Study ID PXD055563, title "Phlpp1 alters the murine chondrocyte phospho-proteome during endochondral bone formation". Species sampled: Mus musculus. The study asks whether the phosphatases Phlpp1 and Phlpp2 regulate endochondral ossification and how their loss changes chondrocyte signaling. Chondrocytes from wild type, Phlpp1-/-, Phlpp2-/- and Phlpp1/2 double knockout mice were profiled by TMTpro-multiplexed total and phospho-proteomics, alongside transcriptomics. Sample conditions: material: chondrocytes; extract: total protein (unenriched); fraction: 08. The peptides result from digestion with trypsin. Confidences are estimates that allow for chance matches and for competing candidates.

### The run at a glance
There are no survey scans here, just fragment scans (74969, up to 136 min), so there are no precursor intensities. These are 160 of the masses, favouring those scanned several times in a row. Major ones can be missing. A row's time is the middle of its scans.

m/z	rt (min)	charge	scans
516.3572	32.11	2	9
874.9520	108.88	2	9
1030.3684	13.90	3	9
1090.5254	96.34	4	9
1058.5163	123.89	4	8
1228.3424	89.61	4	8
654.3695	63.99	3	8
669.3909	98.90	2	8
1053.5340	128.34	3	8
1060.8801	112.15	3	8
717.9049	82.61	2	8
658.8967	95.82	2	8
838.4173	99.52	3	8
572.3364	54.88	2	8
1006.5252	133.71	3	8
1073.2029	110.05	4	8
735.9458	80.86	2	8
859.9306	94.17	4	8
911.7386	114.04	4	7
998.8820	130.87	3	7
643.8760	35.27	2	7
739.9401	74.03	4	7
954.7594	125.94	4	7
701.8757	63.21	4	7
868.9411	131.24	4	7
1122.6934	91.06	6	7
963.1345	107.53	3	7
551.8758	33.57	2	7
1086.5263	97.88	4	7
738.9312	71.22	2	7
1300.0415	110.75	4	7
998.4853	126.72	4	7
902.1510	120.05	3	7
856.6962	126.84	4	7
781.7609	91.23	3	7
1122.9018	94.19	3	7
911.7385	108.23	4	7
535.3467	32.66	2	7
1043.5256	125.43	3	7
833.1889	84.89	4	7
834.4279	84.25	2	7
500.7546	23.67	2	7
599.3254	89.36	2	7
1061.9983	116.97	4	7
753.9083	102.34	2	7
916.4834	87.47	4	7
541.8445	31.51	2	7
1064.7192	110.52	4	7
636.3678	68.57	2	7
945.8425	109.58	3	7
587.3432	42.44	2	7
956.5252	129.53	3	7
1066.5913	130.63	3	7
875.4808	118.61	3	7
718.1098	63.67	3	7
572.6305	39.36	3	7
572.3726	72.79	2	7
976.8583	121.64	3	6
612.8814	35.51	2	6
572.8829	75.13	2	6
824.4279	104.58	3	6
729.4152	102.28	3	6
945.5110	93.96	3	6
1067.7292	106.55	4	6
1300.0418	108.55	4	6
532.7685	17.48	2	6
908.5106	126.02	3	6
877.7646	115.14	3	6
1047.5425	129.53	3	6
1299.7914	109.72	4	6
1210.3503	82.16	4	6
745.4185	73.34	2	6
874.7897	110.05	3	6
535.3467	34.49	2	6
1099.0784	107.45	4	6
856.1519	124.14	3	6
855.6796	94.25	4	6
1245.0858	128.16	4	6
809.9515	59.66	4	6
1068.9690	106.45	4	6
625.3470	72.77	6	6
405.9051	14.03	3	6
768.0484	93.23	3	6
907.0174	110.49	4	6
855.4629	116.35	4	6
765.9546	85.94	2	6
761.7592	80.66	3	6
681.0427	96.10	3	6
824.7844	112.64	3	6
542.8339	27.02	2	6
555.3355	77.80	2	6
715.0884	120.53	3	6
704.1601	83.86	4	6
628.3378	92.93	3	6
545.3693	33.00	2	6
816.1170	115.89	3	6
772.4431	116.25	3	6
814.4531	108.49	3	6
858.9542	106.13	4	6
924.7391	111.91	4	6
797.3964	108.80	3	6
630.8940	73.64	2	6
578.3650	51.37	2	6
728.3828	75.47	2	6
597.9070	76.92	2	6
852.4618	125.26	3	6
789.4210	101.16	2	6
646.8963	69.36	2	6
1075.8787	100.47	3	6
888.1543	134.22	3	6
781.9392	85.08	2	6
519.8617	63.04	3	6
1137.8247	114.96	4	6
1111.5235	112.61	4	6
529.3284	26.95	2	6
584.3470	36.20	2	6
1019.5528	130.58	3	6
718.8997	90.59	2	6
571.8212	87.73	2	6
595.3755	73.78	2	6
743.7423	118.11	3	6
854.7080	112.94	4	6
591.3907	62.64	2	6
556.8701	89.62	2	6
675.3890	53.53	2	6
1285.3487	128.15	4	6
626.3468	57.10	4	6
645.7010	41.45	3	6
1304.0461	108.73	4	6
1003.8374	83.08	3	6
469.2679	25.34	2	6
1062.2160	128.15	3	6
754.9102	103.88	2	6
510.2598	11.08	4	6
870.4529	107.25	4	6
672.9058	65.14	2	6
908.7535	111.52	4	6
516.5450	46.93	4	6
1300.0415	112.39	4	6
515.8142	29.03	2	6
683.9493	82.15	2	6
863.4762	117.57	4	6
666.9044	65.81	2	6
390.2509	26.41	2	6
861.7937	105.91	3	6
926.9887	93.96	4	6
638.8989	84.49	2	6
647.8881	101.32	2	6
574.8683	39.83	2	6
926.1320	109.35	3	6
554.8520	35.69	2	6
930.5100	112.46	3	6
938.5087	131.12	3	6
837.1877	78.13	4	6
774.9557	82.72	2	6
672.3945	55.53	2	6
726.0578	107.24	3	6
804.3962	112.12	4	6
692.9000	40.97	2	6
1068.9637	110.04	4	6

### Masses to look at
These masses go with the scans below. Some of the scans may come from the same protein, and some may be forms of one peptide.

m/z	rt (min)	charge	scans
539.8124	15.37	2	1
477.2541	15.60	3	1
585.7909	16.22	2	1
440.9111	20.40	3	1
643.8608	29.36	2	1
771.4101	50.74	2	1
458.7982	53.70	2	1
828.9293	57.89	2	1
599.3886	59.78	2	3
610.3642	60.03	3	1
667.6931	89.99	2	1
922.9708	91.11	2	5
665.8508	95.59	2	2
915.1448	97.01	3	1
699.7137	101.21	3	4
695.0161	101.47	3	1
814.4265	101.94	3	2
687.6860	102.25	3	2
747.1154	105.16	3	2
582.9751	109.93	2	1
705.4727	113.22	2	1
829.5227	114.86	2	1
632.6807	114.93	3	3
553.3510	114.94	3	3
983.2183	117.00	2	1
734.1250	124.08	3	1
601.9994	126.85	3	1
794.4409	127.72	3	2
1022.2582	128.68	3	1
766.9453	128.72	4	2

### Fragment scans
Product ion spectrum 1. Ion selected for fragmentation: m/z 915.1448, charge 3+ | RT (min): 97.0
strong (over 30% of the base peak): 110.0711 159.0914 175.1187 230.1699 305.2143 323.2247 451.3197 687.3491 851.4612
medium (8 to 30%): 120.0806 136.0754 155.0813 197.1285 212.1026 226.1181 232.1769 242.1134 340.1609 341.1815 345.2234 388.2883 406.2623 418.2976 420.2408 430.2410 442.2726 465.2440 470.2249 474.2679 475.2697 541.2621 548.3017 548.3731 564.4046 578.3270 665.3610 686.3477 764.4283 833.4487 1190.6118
Best hit: (tmtpro)-C(cam)LSVSPGGQWLASGSDDGTLK(tmtpro)
Probability correct: 90%
Protein: Ribosome biogenesis protein BOP1 (Bop1, P97452)
Matched peaks: 451.3197 y1+ | 564.4046 y2+ | 465.2440 b1+ | 578.3270 b2+ | 665.3610 b3+ | 764.4283 b4+ | 851.4612 b5+ | 1190.6118 b9+ | 833.4487 b5-H2O+ | 212.1026 internal PGG | 242.1134 internal SPG | 340.1609 internal PGGQ | 341.1815 internal VSPG | 159.0914 imm. W | 305.2143 cleaved tag

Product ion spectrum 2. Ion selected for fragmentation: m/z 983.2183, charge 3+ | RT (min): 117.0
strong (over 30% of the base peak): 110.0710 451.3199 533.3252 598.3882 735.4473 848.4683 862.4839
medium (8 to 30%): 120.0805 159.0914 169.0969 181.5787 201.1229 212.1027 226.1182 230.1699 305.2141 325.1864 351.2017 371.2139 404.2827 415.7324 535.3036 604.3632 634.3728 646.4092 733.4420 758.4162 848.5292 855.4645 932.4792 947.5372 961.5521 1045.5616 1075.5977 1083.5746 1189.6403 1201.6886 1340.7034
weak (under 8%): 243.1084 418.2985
Best hit: (tmtpro)-VELSDVQNPAISITDNVLHFK(tmtpro)
Probability correct: 99%
Protein: Very-long-chain (3R)-3-hydroxyacyl-CoA dehydratase 3 (Hacd3, Q8K2C9)
Matched peaks: 451.3199 y1+ | 598.3882 y2+ | 735.4473 y3+ | 848.5292 y4+ | 404.2827 b1+ | 533.3252 b2+ | 646.4092 b3+ | 733.4420 b4+ | 848.4683 b5+ | 947.5372 b6+ | 1075.5977 b7+ | 1189.6403 b8+ | 1340.7034 b10-NH3+ | 169.0969 internal PA | 201.1229 internal LS | 212.1027 internal NP | 243.1084 internal QN | 110.0710 imm. H | 120.0805 imm. F | 305.2141 cleaved tag

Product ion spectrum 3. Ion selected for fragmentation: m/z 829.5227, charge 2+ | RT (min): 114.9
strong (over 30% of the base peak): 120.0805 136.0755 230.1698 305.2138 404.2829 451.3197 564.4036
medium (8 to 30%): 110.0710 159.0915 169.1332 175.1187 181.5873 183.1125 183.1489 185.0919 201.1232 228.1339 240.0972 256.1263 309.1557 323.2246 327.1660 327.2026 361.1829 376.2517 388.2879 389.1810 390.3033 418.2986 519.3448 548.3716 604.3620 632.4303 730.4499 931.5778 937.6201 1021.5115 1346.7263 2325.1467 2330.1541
Best hit: (tmtpro)-ALDLTLYLK(tmtpro)
Probability correct: 98%
Protein: Endoplasmic reticulum aminopeptidase 1 (Erap1, Q9EQH2)
Matched peaks: 451.3197 y1+ | 564.4036 y2+ | 376.2517 b1+ | 604.3620 b3+ | 931.5778 b6+ | 136.0755 imm. Y | 305.2138 cleaved tag

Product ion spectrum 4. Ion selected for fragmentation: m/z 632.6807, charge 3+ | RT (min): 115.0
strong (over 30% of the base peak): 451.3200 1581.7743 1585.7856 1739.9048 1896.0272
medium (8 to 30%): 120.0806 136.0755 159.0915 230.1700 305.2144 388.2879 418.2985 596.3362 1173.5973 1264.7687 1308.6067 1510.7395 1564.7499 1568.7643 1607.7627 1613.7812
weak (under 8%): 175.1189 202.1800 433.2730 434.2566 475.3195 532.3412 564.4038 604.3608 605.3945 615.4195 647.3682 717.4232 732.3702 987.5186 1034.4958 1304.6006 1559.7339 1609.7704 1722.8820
Best hit: (tmtpro)-NVEEEEFVLLTLR at M+1
Probability correct: 30%
Also possible: (tmtpro)-N(deam)VEEEEFVLLTLR 10%
Either deamidation, or the instrument picked a heavier isotope.
Protein: Interleukin-1 receptor accessory protein (Il1rap, Q61730), if the peptide is right
Matched peaks (top candidate): 175.1189 y1+ | 615.4195 y5+ | 647.3682 b3+ | 1034.4958 b6+ | 120.0806 imm. F | 305.2144 cleaved tag

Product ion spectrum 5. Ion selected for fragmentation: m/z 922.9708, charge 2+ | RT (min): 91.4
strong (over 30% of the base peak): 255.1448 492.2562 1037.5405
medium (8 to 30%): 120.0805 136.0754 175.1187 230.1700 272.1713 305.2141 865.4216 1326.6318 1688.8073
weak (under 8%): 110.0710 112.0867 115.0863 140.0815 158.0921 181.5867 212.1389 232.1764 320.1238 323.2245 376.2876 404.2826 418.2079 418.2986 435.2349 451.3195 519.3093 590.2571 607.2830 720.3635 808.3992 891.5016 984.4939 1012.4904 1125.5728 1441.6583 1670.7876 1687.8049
Best hit: (tmtpro)-VDSSN(deam)GFLIDGYPR
Probability correct: 99%
Protein: Adenylate kinase isoenzyme 1 (Ak1, Q9R0Y5)
Matched peaks: 175.1187 y1+ | 272.1713 y2+ | 435.2349 y3+ | 492.2562 y4+ | 607.2830 y5+ | 720.3635 y6+ | 1037.5405 y9+ | 1326.6318 y12+ | 1441.6583 y13+ | 404.2826 b1+ | 519.3093 b2+ | 808.3992 b5+ | 865.4216 b6+ | 1012.4904 b7+ | 1125.5728 b8+ | 158.0921 y1-NH3+ | 255.1448 y2-NH3+ | 418.2079 y3-NH3+ | 590.2571 y5-NH3+ | 376.2876 a1+ | 984.4939 a7+ | 320.1238 internal N(deam)GF | 112.0867 imm. R-NH3 | 120.0805 imm. F | 136.0754 imm. Y | 305.2141 cleaved tag

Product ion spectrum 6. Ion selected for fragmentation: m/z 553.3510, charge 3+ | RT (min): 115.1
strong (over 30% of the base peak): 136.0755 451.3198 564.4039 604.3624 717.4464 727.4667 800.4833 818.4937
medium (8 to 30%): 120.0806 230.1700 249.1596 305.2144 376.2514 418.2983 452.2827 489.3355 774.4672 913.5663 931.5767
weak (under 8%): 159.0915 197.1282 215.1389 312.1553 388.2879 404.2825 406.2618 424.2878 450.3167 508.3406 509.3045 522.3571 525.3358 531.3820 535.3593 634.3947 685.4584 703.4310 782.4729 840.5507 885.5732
The same neutral mass as scan 3, in a different charge state and at about the same time. The peaks in common include scan 3's b1+, b3+, b6+, y1+ and y2+.
Best hit: (tmtpro)-ALDLTLYLK(tmtpro)
Probability correct: 99%
Protein: Endoplasmic reticulum aminopeptidase 1 (Erap1, Q9EQH2)
Matched peaks: 451.3198 y1+ | 564.4039 y2+ | 727.4667 y3+ | 840.5507 y4+ | 376.2514 b1+ | 489.3355 b2+ | 604.3624 b3+ | 717.4464 b4+ | 818.4937 b5+ | 931.5767 b6+ | 800.4833 b5-H2O+ | 913.5663 b6-H2O+ | 197.1282 internal LT-H2O | 215.1389 internal LT | 136.0755 imm. Y | 305.2144 cleaved tag

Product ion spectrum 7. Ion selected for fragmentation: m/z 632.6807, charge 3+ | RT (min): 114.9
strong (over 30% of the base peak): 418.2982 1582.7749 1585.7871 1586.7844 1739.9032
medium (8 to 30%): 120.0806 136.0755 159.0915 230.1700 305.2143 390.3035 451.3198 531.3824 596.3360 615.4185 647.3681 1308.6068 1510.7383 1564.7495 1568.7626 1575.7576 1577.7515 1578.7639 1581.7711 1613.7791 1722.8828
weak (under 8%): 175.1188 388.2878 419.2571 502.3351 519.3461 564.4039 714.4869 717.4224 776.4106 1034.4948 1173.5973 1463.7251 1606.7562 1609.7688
Best hit: unassigned

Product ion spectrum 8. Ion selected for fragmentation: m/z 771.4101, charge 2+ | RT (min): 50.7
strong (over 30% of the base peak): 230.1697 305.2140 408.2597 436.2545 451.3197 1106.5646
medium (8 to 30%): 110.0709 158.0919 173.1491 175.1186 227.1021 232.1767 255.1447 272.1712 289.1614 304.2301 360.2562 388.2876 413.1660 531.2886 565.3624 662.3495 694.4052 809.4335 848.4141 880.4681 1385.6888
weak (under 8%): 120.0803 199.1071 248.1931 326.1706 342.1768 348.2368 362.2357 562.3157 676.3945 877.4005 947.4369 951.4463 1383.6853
Best hit: (tmtpro)-MPEADENK(tmtpro)
Probability correct: 99%
Protein: G1/S-specific cyclin-D1 (Ccnd1, P25322)
Matched peaks: 451.3197 y1+ | 565.3624 y2+ | 694.4052 y3+ | 809.4335 y4+ | 880.4681 y5+ | 1106.5646 y7+ | 436.2545 b1+ | 662.3495 b3+ | 848.4141 b5+ | 676.3945 y3-H2O+ | 408.2597 a1+ | 199.1071 internal PE-CO | 227.1021 internal PE | 413.1660 internal PEAD | 305.2140 cleaved tag

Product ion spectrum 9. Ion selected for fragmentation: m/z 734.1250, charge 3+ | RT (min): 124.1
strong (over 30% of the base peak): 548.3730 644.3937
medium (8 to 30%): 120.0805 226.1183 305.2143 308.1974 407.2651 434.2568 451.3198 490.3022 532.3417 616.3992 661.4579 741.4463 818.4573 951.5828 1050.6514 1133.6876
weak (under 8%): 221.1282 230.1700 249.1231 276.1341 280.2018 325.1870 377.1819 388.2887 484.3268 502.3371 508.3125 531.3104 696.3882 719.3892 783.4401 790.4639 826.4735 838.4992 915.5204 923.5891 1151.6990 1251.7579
Best hit: (tmtpro)-EPLPPIVTFQLIPK(tmtpro)
Probability correct: 99%
Protein: Neurogenic locus notch homolog protein 2 (Notch2, O35516)
Matched peaks: 451.3198 y1+ | 548.3730 y2+ | 661.4579 y3+ | 434.2568 b1+ | 531.3104 b2+ | 644.3937 b3+ | 741.4463 b4+ | 838.4992 b5+ | 951.5828 b6+ | 1050.6514 b7+ | 1151.6990 b8+ | 1133.6876 b8-H2O+ | 616.3992 a3+ | 923.5891 a6+ | 221.1282 internal TF-CO | 249.1231 internal TF | 276.1341 internal FQ | 308.1974 internal PLP | 377.1819 internal TFQ | 407.2651 internal PPIV | 508.3125 internal PPIVT | 120.0805 imm. F | 305.2143 cleaved tag

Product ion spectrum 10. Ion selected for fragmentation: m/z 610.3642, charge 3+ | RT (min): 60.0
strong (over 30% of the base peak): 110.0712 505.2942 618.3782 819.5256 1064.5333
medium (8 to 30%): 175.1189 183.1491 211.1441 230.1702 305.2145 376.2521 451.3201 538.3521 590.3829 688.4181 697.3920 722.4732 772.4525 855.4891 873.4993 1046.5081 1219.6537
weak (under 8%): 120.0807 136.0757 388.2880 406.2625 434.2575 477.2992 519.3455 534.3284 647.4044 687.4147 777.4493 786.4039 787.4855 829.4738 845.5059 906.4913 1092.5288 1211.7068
Best hit: (tmtpro)-AELPGTHPLASK(tmtpro)
Probability correct: 99%
Protein: Uridine 5'-monophosphate synthase (Umps, P13439)
Matched peaks: 451.3201 y1+ | 538.3521 y2+ | 722.4732 y4+ | 819.5256 y5+ | 1211.7068 y9+ | 376.2521 b1+ | 505.2942 b2+ | 618.3782 b3+ | 772.4525 b5+ | 873.4993 b6+ | 855.4891 b6-H2O+ | 477.2992 a2+ | 590.3829 a3+ | 845.5059 a6+ | 183.1491 internal LP-CO | 211.1441 internal LP | 110.0712 imm. H | 305.2145 cleaved tag

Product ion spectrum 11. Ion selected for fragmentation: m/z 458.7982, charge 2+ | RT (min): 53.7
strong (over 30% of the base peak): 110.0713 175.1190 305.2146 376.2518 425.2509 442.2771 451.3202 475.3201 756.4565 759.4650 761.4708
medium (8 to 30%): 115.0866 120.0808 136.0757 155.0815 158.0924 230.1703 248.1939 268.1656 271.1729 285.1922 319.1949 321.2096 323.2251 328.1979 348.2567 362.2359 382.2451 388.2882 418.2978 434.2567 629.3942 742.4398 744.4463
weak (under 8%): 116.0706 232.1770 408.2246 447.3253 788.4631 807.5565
Best hit: none found

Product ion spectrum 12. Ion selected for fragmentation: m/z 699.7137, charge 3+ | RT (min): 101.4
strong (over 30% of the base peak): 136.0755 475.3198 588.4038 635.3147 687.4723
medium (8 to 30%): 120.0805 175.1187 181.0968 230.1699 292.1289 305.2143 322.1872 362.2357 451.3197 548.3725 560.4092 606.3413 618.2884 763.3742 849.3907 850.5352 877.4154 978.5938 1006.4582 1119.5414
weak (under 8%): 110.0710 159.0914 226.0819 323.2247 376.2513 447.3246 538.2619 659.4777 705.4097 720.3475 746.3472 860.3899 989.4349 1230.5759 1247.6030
Best hit: (tmtpro)-GLIVYQLENQPSEFR
Probability correct: 99%
Protein: mRNA export factor (Rae1, Q8C570)
Matched peaks: 175.1187 y1+ | 322.1872 y2+ | 538.2619 y4+ | 635.3147 y5+ | 763.3742 y6+ | 877.4154 y7+ | 1006.4582 y8+ | 1119.5414 y9+ | 1247.6030 y10+ | 362.2357 b1+ | 475.3198 b2+ | 588.4038 b3+ | 687.4723 b4+ | 850.5352 b5+ | 978.5938 b6+ | 618.2884 y5-NH3+ | 746.3472 y6-NH3+ | 860.3899 y7-NH3+ | 989.4349 y8-NH3+ | 1230.5759 y10-NH3+ | 447.3246 a2+ | 560.4092 a3+ | 659.4777 a4+ | 292.1289 internal YQ | 120.0805 imm. F | 136.0755 imm. Y | 305.2143 cleaved tag

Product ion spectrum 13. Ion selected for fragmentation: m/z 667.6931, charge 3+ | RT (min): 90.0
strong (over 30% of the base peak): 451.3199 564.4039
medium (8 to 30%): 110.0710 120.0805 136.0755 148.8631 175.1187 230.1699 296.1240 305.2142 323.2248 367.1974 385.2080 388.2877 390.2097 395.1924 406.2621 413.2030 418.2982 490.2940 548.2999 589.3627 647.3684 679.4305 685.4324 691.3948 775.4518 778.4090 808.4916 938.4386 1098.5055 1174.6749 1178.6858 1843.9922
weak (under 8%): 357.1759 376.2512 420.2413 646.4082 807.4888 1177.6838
Best hit: (tmtpro)-DQVMC(cam)IEQEIK(tmtpro)
Probability correct: 99%
Protein: Signal transducer and activator of transcription 1 (Stat1, P42225)
Matched peaks: 451.3199 y1+ | 564.4039 y2+ | 420.2413 b1+ | 548.2999 b2+ | 647.3684 b3+ | 778.4090 b4+ | 938.4386 b5+ | 305.2142 cleaved tag

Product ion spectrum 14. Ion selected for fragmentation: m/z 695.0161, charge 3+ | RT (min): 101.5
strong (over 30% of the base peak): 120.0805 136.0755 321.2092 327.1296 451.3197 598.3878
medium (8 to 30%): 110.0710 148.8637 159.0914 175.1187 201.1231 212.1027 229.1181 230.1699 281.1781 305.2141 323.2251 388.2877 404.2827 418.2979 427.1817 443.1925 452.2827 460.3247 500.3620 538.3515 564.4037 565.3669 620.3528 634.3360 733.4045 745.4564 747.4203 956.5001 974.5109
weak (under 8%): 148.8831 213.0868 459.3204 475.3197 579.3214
Best hit: no peptide assigned

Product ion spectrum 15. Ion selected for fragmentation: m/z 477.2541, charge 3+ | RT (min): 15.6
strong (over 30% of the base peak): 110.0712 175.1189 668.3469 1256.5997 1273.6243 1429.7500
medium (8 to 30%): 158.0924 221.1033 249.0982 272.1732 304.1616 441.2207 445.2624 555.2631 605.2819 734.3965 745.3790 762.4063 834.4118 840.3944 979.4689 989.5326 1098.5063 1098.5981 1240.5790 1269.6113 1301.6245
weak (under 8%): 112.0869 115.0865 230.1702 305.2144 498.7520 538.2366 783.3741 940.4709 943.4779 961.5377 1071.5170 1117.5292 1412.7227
Best hit: (tmtpro)-ERGDINHER
Probability correct: 99%
Protein: Sodium/potassium-transporting ATPase subunit beta-1 (Atp1b1, P14094)
Matched peaks: 175.1189 y1+ | 304.1616 y2+ | 441.2207 y3+ | 555.2631 y4+ | 668.3469 y5+ | 783.3741 y6+ | 840.3944 y7+ | 498.7520 y8++ | 762.4063 b4+ | 989.5326 b6+ | 158.0924 y1-NH3+ | 538.2366 y4-NH3+ | 979.4689 y8-NH3+ | 745.3790 b4-NH3+ | 961.5377 a6+ | 1429.7500 precursor+ | 110.0712 imm. H | 112.0869 imm. R-NH3 | 305.2144 cleaved tag

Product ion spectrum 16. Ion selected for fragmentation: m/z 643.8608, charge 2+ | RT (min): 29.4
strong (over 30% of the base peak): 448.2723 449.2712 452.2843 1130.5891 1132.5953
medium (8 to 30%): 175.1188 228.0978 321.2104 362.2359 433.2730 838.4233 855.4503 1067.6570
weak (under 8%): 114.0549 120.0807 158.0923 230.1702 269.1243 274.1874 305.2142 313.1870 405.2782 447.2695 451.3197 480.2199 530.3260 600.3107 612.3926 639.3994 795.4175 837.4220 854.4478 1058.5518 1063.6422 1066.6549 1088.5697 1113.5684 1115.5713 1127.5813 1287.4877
Best hit: (tmtpro)-GAPPGGGNTVR
Probability correct: 90%
Protein: Growth/differentiation factor 10 (Gdf10, P97737)
Matched peaks: 175.1188 y1+ | 274.1874 y2+ | 854.4478 y9+ | 362.2359 b1+ | 433.2730 b2+ | 530.3260 b3+ | 158.0923 y1-NH3+ | 837.4220 y9-NH3+ | 405.2782 a2+ | 305.2142 cleaved tag

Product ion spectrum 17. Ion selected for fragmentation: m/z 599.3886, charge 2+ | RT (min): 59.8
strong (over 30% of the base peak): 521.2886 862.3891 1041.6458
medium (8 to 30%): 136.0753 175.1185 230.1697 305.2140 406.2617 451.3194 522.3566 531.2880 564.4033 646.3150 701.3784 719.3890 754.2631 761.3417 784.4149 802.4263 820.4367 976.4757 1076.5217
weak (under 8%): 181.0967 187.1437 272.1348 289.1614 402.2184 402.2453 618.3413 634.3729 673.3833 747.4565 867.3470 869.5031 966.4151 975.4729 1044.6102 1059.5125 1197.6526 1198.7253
Best hit: no reliable match

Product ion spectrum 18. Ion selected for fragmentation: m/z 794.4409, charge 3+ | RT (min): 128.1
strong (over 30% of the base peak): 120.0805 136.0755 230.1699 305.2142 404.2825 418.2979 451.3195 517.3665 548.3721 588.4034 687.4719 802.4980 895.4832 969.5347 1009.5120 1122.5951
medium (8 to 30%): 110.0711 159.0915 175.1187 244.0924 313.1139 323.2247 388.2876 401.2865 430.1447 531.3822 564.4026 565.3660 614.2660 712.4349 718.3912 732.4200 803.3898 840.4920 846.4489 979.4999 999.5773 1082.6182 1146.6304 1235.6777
Best hit: (tmtpro)-VIAVDQSEILYQAMDIIR
Probability correct: 99%
Protein: Protein arginine N-methyltransferase 3 (Prmt3, Q922H1)
Matched peaks: 175.1187 y1+ | 401.2865 y3+ | 718.3912 y6+ | 846.4489 y7+ | 1009.5120 y8+ | 1122.5951 y9+ | 1235.6777 y10+ | 404.2825 b1+ | 517.3665 b2+ | 588.4034 b3+ | 687.4719 b4+ | 802.4980 b5+ | 1146.6304 b8+ | 999.5773 b7-H2O+ | 244.0924 internal DQ | 136.0755 imm. Y | 305.2142 cleaved tag
Another precursor seems to contribute: (tmtpro)-IFFQELC(cam)EYMGLPK(tmtpro), 3+, precursor 795.09. Ions: 451.3195 y1+ | 548.3721 y2+ | 565.3660 b2+ | 712.4349 b3+ | 840.4920 b4+ | 969.5347 b5+ | 1082.6182 b6+

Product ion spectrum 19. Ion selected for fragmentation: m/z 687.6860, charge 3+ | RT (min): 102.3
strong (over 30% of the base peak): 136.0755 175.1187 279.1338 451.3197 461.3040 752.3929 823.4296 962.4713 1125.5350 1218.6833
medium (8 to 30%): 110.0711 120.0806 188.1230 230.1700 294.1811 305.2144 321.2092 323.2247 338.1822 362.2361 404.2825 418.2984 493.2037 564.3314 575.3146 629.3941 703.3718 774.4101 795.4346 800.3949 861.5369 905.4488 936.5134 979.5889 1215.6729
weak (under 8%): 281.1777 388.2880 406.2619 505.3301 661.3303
Best hit: (tmtpro)-TTGMGAIYGMAQATIDR
Probability correct: 99%
Protein: Sphingosine-1-phosphate lyase 1 (Sgpl1, Q8R0X7)
Matched peaks: 175.1187 y1+ | 575.3146 y5+ | 703.3718 y6+ | 774.4101 y7+ | 905.4488 y8+ | 962.4713 y9+ | 1125.5350 y10+ | 406.2619 b1+ | 564.3314 b3+ | 752.3929 b5+ | 823.4296 b6+ | 936.5134 b7+ | 795.4346 a6+ | 136.0755 imm. Y | 305.2144 cleaved tag

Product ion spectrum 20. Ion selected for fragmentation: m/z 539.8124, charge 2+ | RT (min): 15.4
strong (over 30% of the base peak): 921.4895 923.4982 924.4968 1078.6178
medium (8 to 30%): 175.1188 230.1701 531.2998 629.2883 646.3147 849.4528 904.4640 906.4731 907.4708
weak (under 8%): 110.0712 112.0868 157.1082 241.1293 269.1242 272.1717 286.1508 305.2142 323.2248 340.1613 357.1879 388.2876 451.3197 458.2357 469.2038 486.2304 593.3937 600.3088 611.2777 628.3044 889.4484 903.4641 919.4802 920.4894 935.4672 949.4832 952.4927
Best hit: REAEAAK(tmtpro)
Probability correct: 30%
Protein: Oxysterol-binding protein 1 (Osbp, Q3B7Z2), if the peptide is right
Matched peaks: 451.3197 y1+ | 593.3937 y3+ | 286.1508 b2+ | 357.1879 b3+ | 486.2304 b4+ | 628.3044 b6+ | 269.1242 b2-NH3+ | 340.1613 b3-NH3+ | 469.2038 b4-NH3+ | 611.2777 b6-NH3+ | 458.2357 a4+ | 600.3088 a6+ | 531.2998 precursor-NH3++ | 1078.6178 precursor+ | 112.0868 imm. R-NH3 | 305.2142 cleaved tag

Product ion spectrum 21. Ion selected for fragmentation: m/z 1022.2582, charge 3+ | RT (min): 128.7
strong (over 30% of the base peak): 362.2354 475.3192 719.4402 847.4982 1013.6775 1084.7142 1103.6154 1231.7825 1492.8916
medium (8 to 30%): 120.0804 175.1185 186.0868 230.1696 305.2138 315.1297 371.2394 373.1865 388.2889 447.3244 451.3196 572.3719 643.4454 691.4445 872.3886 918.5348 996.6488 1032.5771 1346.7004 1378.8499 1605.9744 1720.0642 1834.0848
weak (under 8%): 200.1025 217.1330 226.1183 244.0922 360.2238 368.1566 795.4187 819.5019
Best hit: (tmtpro)-GLPFQANAQDIINFFAPLK(tmtpro)PVR
Probability correct: 99%
Protein: G-rich sequence factor 1 (Grsf1, Q8C5Q4)
Matched peaks: 175.1185 y1+ | 371.2394 y3+ | 1013.6775 y6+ | 1084.7142 y7+ | 1231.7825 y8+ | 1378.8499 y9+ | 1492.8916 y10+ | 1605.9744 y11+ | 1834.0848 y13+ | 362.2354 b1+ | 475.3192 b2+ | 572.3719 b3+ | 719.4402 b4+ | 847.4982 b5+ | 918.5348 b6+ | 1032.5771 b7+ | 1103.6154 b8+ | 1346.7004 b10+ | 996.6488 y6-NH3+ | 447.3244 a2+ | 691.4445 a4+ | 819.5019 a5+ | 186.0868 internal AN | 200.1025 internal QA | 244.0922 internal QD | 315.1297 internal AQD | 373.1865 internal PFQ | 643.4454 internal PLK(tmtpro) | 120.0804 imm. F | 305.2138 cleaved tag

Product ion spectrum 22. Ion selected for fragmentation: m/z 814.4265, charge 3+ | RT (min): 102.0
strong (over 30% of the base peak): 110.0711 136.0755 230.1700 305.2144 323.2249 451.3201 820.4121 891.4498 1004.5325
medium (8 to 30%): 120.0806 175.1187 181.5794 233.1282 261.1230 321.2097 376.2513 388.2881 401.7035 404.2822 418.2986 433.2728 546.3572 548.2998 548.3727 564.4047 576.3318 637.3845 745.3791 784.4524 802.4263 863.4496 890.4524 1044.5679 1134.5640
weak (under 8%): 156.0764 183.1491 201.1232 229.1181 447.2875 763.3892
Best hit: (tmtpro)-QDSQGALMVYPYFGEK(tmtpro)
Probability correct: 99%
Protein: Neurogenic locus notch homolog protein 2 (Notch2, O35516)
Matched peaks: 451.3201 y1+ | 637.3845 y3+ | 784.4524 y4+ | 1044.5679 y6+ | 433.2728 b1+ | 548.2998 b2+ | 763.3892 b4+ | 820.4121 b5+ | 891.4498 b6+ | 1004.5325 b7+ | 802.4263 y11-H2O++ | 745.3791 b4-H2O+ | 863.4496 a6+ | 233.1282 internal YP-CO | 261.1230 internal YP | 120.0806 imm. F | 136.0755 imm. Y | 305.2144 cleaved tag

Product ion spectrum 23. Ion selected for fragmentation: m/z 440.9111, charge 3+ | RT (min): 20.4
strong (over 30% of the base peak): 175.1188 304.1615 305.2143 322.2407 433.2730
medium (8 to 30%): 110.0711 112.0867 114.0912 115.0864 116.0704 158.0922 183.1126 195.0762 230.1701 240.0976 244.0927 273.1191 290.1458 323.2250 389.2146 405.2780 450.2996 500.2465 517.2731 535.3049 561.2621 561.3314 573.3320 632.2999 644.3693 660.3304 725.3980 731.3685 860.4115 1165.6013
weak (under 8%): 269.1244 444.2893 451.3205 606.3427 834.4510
Best hit: (tmtpro)-REAVQEER
Probability correct: 99%
Protein: Retinoic acid receptor RXR-beta (Rxrb, P28704) (or a close relative)
Matched peaks: 175.1188 y1+ | 304.1615 y2+ | 561.2621 y4+ | 660.3304 y5+ | 731.3685 y6+ | 860.4115 y7+ | 158.0922 y1-NH3+ | 573.3320 b2-NH3+ | 644.3693 b3-NH3+ | 112.0867 imm. R-NH3 | 305.2143 cleaved tag

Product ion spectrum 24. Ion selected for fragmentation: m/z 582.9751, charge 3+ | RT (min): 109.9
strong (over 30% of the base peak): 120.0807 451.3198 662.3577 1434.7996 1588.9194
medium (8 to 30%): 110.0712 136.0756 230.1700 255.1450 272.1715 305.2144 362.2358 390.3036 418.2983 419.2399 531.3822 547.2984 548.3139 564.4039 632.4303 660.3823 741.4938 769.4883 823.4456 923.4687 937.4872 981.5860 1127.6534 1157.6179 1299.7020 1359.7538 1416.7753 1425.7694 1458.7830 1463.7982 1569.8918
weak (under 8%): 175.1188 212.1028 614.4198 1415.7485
Best hit: (tmtpro)-GWNFNYLQFPR at M+1
Probability correct: 99%
Protein: Sphingosine-1-phosphate lyase 1 (Sgpl1, Q8R0X7)
Matched peaks: 175.1188 y1+ | 272.1715 y2+ | 419.2399 y3+ | 547.2984 y4+ | 660.3823 y5+ | 823.4456 y6+ | 937.4872 y7+ | 362.2358 b1+ | 548.3139 b2+ | 662.3577 b3+ | 923.4687 b5+ | 255.1450 y2-NH3+ | 120.0807 imm. F | 136.0756 imm. Y | 305.2144 cleaved tag

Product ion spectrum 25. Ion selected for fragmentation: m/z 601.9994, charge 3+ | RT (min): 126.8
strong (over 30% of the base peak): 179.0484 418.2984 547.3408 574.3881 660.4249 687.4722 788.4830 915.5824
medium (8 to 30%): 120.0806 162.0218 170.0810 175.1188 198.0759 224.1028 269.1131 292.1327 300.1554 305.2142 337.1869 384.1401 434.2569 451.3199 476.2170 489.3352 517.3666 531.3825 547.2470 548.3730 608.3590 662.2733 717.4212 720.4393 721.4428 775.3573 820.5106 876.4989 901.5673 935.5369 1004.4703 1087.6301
Best hit: (tmtpro)-ELLQLADALGPSIC(cam)
Probability correct: 99%
Protein: Uridine 5'-monophosphate synthase (Umps, P13439)
Matched peaks: 179.0484 y1+ | 292.1327 y2+ | 476.2170 y4+ | 434.2569 b1+ | 547.3408 b2+ | 660.4249 b3+ | 788.4830 b4+ | 901.5673 b5+ | 1087.6301 b7+ | 300.1554 internal LAD | 305.2142 cleaved tag

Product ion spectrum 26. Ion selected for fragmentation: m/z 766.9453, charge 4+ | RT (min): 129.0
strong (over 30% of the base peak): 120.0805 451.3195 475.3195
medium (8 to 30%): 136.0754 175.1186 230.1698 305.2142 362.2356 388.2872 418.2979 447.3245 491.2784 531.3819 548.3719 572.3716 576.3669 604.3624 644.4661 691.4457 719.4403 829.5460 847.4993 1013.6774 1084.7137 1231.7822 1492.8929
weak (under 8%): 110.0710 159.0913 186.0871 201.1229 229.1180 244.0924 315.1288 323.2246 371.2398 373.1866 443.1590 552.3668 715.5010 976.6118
The same neutral mass as scan 21, in a different charge state and at about the same time. Shared peaks include that scan's b4+, b5+, y1+, y3+, y6+, y7+, y8+ and y10+.
Best hit: (tmtpro)-GLPFQANAQDIINFFAPLK(tmtpro)PVR
Probability correct: 99%
Protein: G-rich sequence factor 1 (Grsf1, Q8C5Q4)
Matched peaks: 175.1186 y1+ | 371.2398 y3+ | 1013.6774 y6+ | 1084.7137 y7+ | 1231.7822 y8+ | 1492.8929 y10+ | 362.2356 b1+ | 475.3195 b2+ | 572.3716 b3+ | 719.4403 b4+ | 847.4993 b5+ | 447.3245 a2+ | 691.4457 a4+ | 186.0871 internal AN | 201.1229 internal DI-CO | 229.1180 internal DI | 244.0924 internal QD | 315.1288 internal AQD | 373.1866 internal PFQ | 120.0805 imm. F | 305.2142 cleaved tag
Another precursor seems to contribute: (tmtpro)-ILLANFLAQTEALM(ox)K(tmtpro), 3+, precursor 767.46. Ions: 451.3195 y1+ | 531.3819 b2+ | 644.4661 b3+ | 715.5010 b4+ | 829.5460 b5+ | 976.6118 b6+

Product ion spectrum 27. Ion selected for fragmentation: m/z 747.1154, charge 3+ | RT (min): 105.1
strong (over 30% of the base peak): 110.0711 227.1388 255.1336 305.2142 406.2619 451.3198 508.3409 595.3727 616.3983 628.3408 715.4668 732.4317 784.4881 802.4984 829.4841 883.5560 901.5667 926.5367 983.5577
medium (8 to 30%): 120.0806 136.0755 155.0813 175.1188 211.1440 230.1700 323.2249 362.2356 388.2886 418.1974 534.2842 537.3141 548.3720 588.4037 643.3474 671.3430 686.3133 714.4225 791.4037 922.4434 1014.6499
Best hit: (tmtpro)-TPLVSVLLEGPPHSGK(tmtpro)
Probability correct: 99%
Protein: Vesicle-fusing ATPase (Nsf, P46460)
Matched peaks: 451.3198 y1+ | 508.3409 y2+ | 595.3727 y3+ | 732.4317 y4+ | 829.4841 y5+ | 926.5367 y6+ | 983.5577 y7+ | 406.2619 b1+ | 616.3983 b3+ | 715.4668 b4+ | 802.4984 b5+ | 901.5667 b6+ | 1014.6499 b7+ | 714.4225 y4-H2O+ | 784.4881 b5-H2O+ | 883.5560 b6-H2O+ | 588.4037 a3+ | 155.0813 internal GP | 211.1440 internal PL | 110.0711 imm. H | 305.2142 cleaved tag

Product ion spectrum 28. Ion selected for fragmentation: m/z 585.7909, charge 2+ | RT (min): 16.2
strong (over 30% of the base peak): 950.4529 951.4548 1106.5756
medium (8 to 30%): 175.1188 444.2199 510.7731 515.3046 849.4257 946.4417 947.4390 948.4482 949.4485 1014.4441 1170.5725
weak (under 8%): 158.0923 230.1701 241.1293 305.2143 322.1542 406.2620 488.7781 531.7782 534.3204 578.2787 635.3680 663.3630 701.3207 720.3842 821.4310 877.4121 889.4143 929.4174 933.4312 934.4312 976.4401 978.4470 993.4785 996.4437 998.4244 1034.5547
Best hit: (tmtpro)-TQEGEM(ox)R
Probability correct: 90%
Protein: Endoplasmic reticulum aminopeptidase 1 (Erap1, Q9EQH2)
Matched peaks: 175.1188 y1+ | 322.1542 y2+ | 406.2620 b1+ | 534.3204 b2+ | 663.3630 b3+ | 720.3842 b4+ | 849.4257 b5+ | 158.0923 y1-NH3+ | 444.2199 y4-CH4SO+ | 701.3207 y6-CH4SO+ | 978.4470 b6-H2O+ | 635.3680 a3+ | 821.4310 a5+ | 1170.5725 precursor+ | 305.2143 cleaved tag

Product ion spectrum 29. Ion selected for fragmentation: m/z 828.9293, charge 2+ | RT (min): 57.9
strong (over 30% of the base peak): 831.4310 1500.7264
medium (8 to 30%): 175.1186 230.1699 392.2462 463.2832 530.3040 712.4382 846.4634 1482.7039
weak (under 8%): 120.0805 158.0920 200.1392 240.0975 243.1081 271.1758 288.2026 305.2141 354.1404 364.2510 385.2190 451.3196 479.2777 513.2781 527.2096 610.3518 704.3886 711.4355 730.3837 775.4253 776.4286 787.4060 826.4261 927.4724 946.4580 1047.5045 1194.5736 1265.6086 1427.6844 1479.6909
Best hit: (tmtpro)-SAFTDTAEQNIR
Probability correct: 99%
Protein: Sorting nexin-7 (Snx7, Q9CY18)
Matched peaks: 175.1186 y1+ | 288.2026 y2+ | 530.3040 y4+ | 730.3837 y6+ | 831.4310 y7+ | 946.4580 y8+ | 1047.5045 y9+ | 1194.5736 y10+ | 1265.6086 y11+ | 392.2462 b1+ | 463.2832 b2+ | 610.3518 b3+ | 826.4261 b5+ | 927.4724 b6+ | 158.0920 y1-NH3+ | 271.1758 y2-NH3+ | 385.2190 y3-NH3+ | 513.2781 y4-NH3+ | 364.2510 a1+ | 243.1081 internal QN | 120.0805 imm. F | 305.2141 cleaved tag

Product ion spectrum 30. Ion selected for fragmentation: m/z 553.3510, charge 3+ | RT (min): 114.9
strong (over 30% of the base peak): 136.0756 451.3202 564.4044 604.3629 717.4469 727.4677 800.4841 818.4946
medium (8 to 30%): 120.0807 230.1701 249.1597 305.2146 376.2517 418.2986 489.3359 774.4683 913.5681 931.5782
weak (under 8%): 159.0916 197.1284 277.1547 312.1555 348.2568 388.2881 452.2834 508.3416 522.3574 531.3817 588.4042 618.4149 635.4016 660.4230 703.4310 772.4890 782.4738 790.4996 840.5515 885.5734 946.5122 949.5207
Same precursor as scan 6 and at about the same time. Shared peaks include scan 6's b3+, b4+, b5+, b6+, y1+, y2+, y3+ and y4+.
Best hit: (tmtpro)-ALDLTLYLK(tmtpro)
Probability correct: 99%
Protein: Endoplasmic reticulum aminopeptidase 1 (Erap1, Q9EQH2)
Matched peaks: 451.3202 y1+ | 564.4044 y2+ | 727.4677 y3+ | 840.5515 y4+ | 376.2517 b1+ | 489.3359 b2+ | 604.3629 b3+ | 717.4469 b4+ | 818.4946 b5+ | 931.5782 b6+ | 800.4841 b5-H2O+ | 913.5681 b6-H2O+ | 348.2568 a1+ | 790.4996 a5+ | 249.1597 internal LY-CO | 277.1547 internal LY | 136.0756 imm. Y | 305.2146 cleaved tag

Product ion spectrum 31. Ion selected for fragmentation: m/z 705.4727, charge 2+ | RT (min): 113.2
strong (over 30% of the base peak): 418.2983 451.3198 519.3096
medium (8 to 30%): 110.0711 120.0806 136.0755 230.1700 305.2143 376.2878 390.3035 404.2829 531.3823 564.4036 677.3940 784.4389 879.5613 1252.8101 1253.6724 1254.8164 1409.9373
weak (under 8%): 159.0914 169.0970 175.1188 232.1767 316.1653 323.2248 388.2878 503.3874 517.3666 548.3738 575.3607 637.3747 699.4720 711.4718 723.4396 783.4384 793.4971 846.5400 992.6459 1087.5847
Best hit: (tmtpro)-LLPAFLK(tmtpro)
Probability correct: 98%
Protein: DNA-directed RNA polymerase III subunit RPC2 (Polr3b, P59470)
Matched peaks: 451.3198 y1+ | 564.4036 y2+ | 711.4718 y3+ | 879.5613 y5+ | 992.6459 y6+ | 418.2983 b1+ | 531.3823 b2+ | 699.4720 b4+ | 846.5400 b5+ | 390.3035 a1+ | 503.3874 a2+ | 1409.9373 precursor+ | 316.1653 internal PAF | 120.0806 imm. F | 305.2143 cleaved tag

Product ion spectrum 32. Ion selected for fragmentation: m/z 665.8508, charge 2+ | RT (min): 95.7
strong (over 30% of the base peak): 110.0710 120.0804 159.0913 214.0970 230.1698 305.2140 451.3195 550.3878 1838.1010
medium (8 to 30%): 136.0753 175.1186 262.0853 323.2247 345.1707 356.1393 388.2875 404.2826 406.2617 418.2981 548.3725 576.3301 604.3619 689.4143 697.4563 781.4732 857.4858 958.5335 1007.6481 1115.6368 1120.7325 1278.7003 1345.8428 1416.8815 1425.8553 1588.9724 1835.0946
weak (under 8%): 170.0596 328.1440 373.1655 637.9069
Best hit: unidentified

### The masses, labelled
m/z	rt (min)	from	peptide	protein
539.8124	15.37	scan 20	REAEAAK(tmtpro) (only a guess)	Osbp, if the peptide is right
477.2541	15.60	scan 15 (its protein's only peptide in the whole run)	(tmtpro)-ERGDINHER	Atp1b1 (rests on one peptide)
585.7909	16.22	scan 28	(tmtpro)-TQEGEM(ox)R	Erap1
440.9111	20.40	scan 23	(tmtpro)-REAVQEER	Rxrb (or a close relative)
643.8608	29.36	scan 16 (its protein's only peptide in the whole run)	(tmtpro)-GAPPGGGNTVR	Gdf10 (rests on one peptide)
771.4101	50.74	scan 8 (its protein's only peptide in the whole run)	(tmtpro)-MPEADENK(tmtpro)	Ccnd1 (rests on one peptide)
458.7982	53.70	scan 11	no label	-
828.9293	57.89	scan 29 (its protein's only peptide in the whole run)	(tmtpro)-SAFTDTAEQNIR	Snx7 (rests on one peptide)
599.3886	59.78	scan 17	no label	-
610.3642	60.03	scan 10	(tmtpro)-AELPGTHPLASK(tmtpro)	Umps
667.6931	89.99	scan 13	(tmtpro)-DQVMC(cam)IEQEIK(tmtpro)	Stat1
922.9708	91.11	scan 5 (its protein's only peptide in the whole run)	(tmtpro)-VDSSN(deam)GFLIDGYPR	Ak1 (rests on one peptide)
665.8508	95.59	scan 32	no label	-
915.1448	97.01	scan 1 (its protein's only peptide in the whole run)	(tmtpro)-C(cam)LSVSPGGQWLASGSDDGTLK(tmtpro)	Bop1 (rests on one peptide)
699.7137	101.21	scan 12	(tmtpro)-GLIVYQLENQPSEFR	Rae1
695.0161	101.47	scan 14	no label	-
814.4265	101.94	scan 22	(tmtpro)-QDSQGALMVYPYFGEK(tmtpro)	Notch2
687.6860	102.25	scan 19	(tmtpro)-TTGMGAIYGMAQATIDR	Sgpl1
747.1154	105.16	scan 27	(tmtpro)-TPLVSVLLEGPPHSGK(tmtpro)	Nsf
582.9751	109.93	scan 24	(tmtpro)-GWNFNYLQFPR at M+1	Sgpl1
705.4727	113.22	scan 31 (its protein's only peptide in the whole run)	(tmtpro)-LLPAFLK(tmtpro)	Polr3b (rests on one peptide)
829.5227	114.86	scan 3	(tmtpro)-ALDLTLYLK(tmtpro)	Erap1
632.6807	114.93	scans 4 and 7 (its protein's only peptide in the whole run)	(tmtpro)-NVEEEEFVLLTLR at M+1 (only a guess)	Il1rap, if the peptide is right (rests on one peptide)
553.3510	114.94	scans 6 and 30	(tmtpro)-ALDLTLYLK(tmtpro)	Erap1
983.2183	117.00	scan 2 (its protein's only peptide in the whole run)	(tmtpro)-VELSDVQNPAISITDNVLHFK(tmtpro)	Hacd3 (rests on one peptide)
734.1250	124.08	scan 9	(tmtpro)-EPLPPIVTFQLIPK(tmtpro)	Notch2
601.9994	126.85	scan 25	(tmtpro)-ELLQLADALGPSIC(cam)	Umps
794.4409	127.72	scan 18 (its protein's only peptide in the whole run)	(tmtpro)-VIAVDQSEILYQAMDIIR	Prmt3 (rests on one peptide)
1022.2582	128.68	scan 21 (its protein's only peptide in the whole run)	(tmtpro)-GLPFQANAQDIINFFAPLK(tmtpro)PVR	Grsf1 (rests on one peptide)
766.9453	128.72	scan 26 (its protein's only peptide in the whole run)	(tmtpro)-GLPFQANAQDIINFFAPLK(tmtpro)PVR	Grsf1 (rests on one peptide)

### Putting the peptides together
- Scans 3, 6, 28 and 30: 2 peptides of Endoplasmic reticulum aminopeptidase 1 (Erap1, Q9EQH2). These scans cover residues 158-164 and 646-654 of its 930 residues.
- Scans 9 and 22: 2 peptides of Neurogenic locus notch homolog protein 2 (Notch2, O35516). These scans cover residues 1581-1596 and 2301-2314 of its 2473 residues.
- Scans 10 and 25: 2 peptides of Uridine 5'-monophosphate synthase (Umps, P13439). These scans cover residues 231-242 and 265-278 of its 481 residues.
- Scans 19 and 24: 2 peptides of Sphingosine-1-phosphate lyase 1 (Sgpl1, Q8R0X7). These scans cover residues 471-481 and 519-535 of its 568 residues.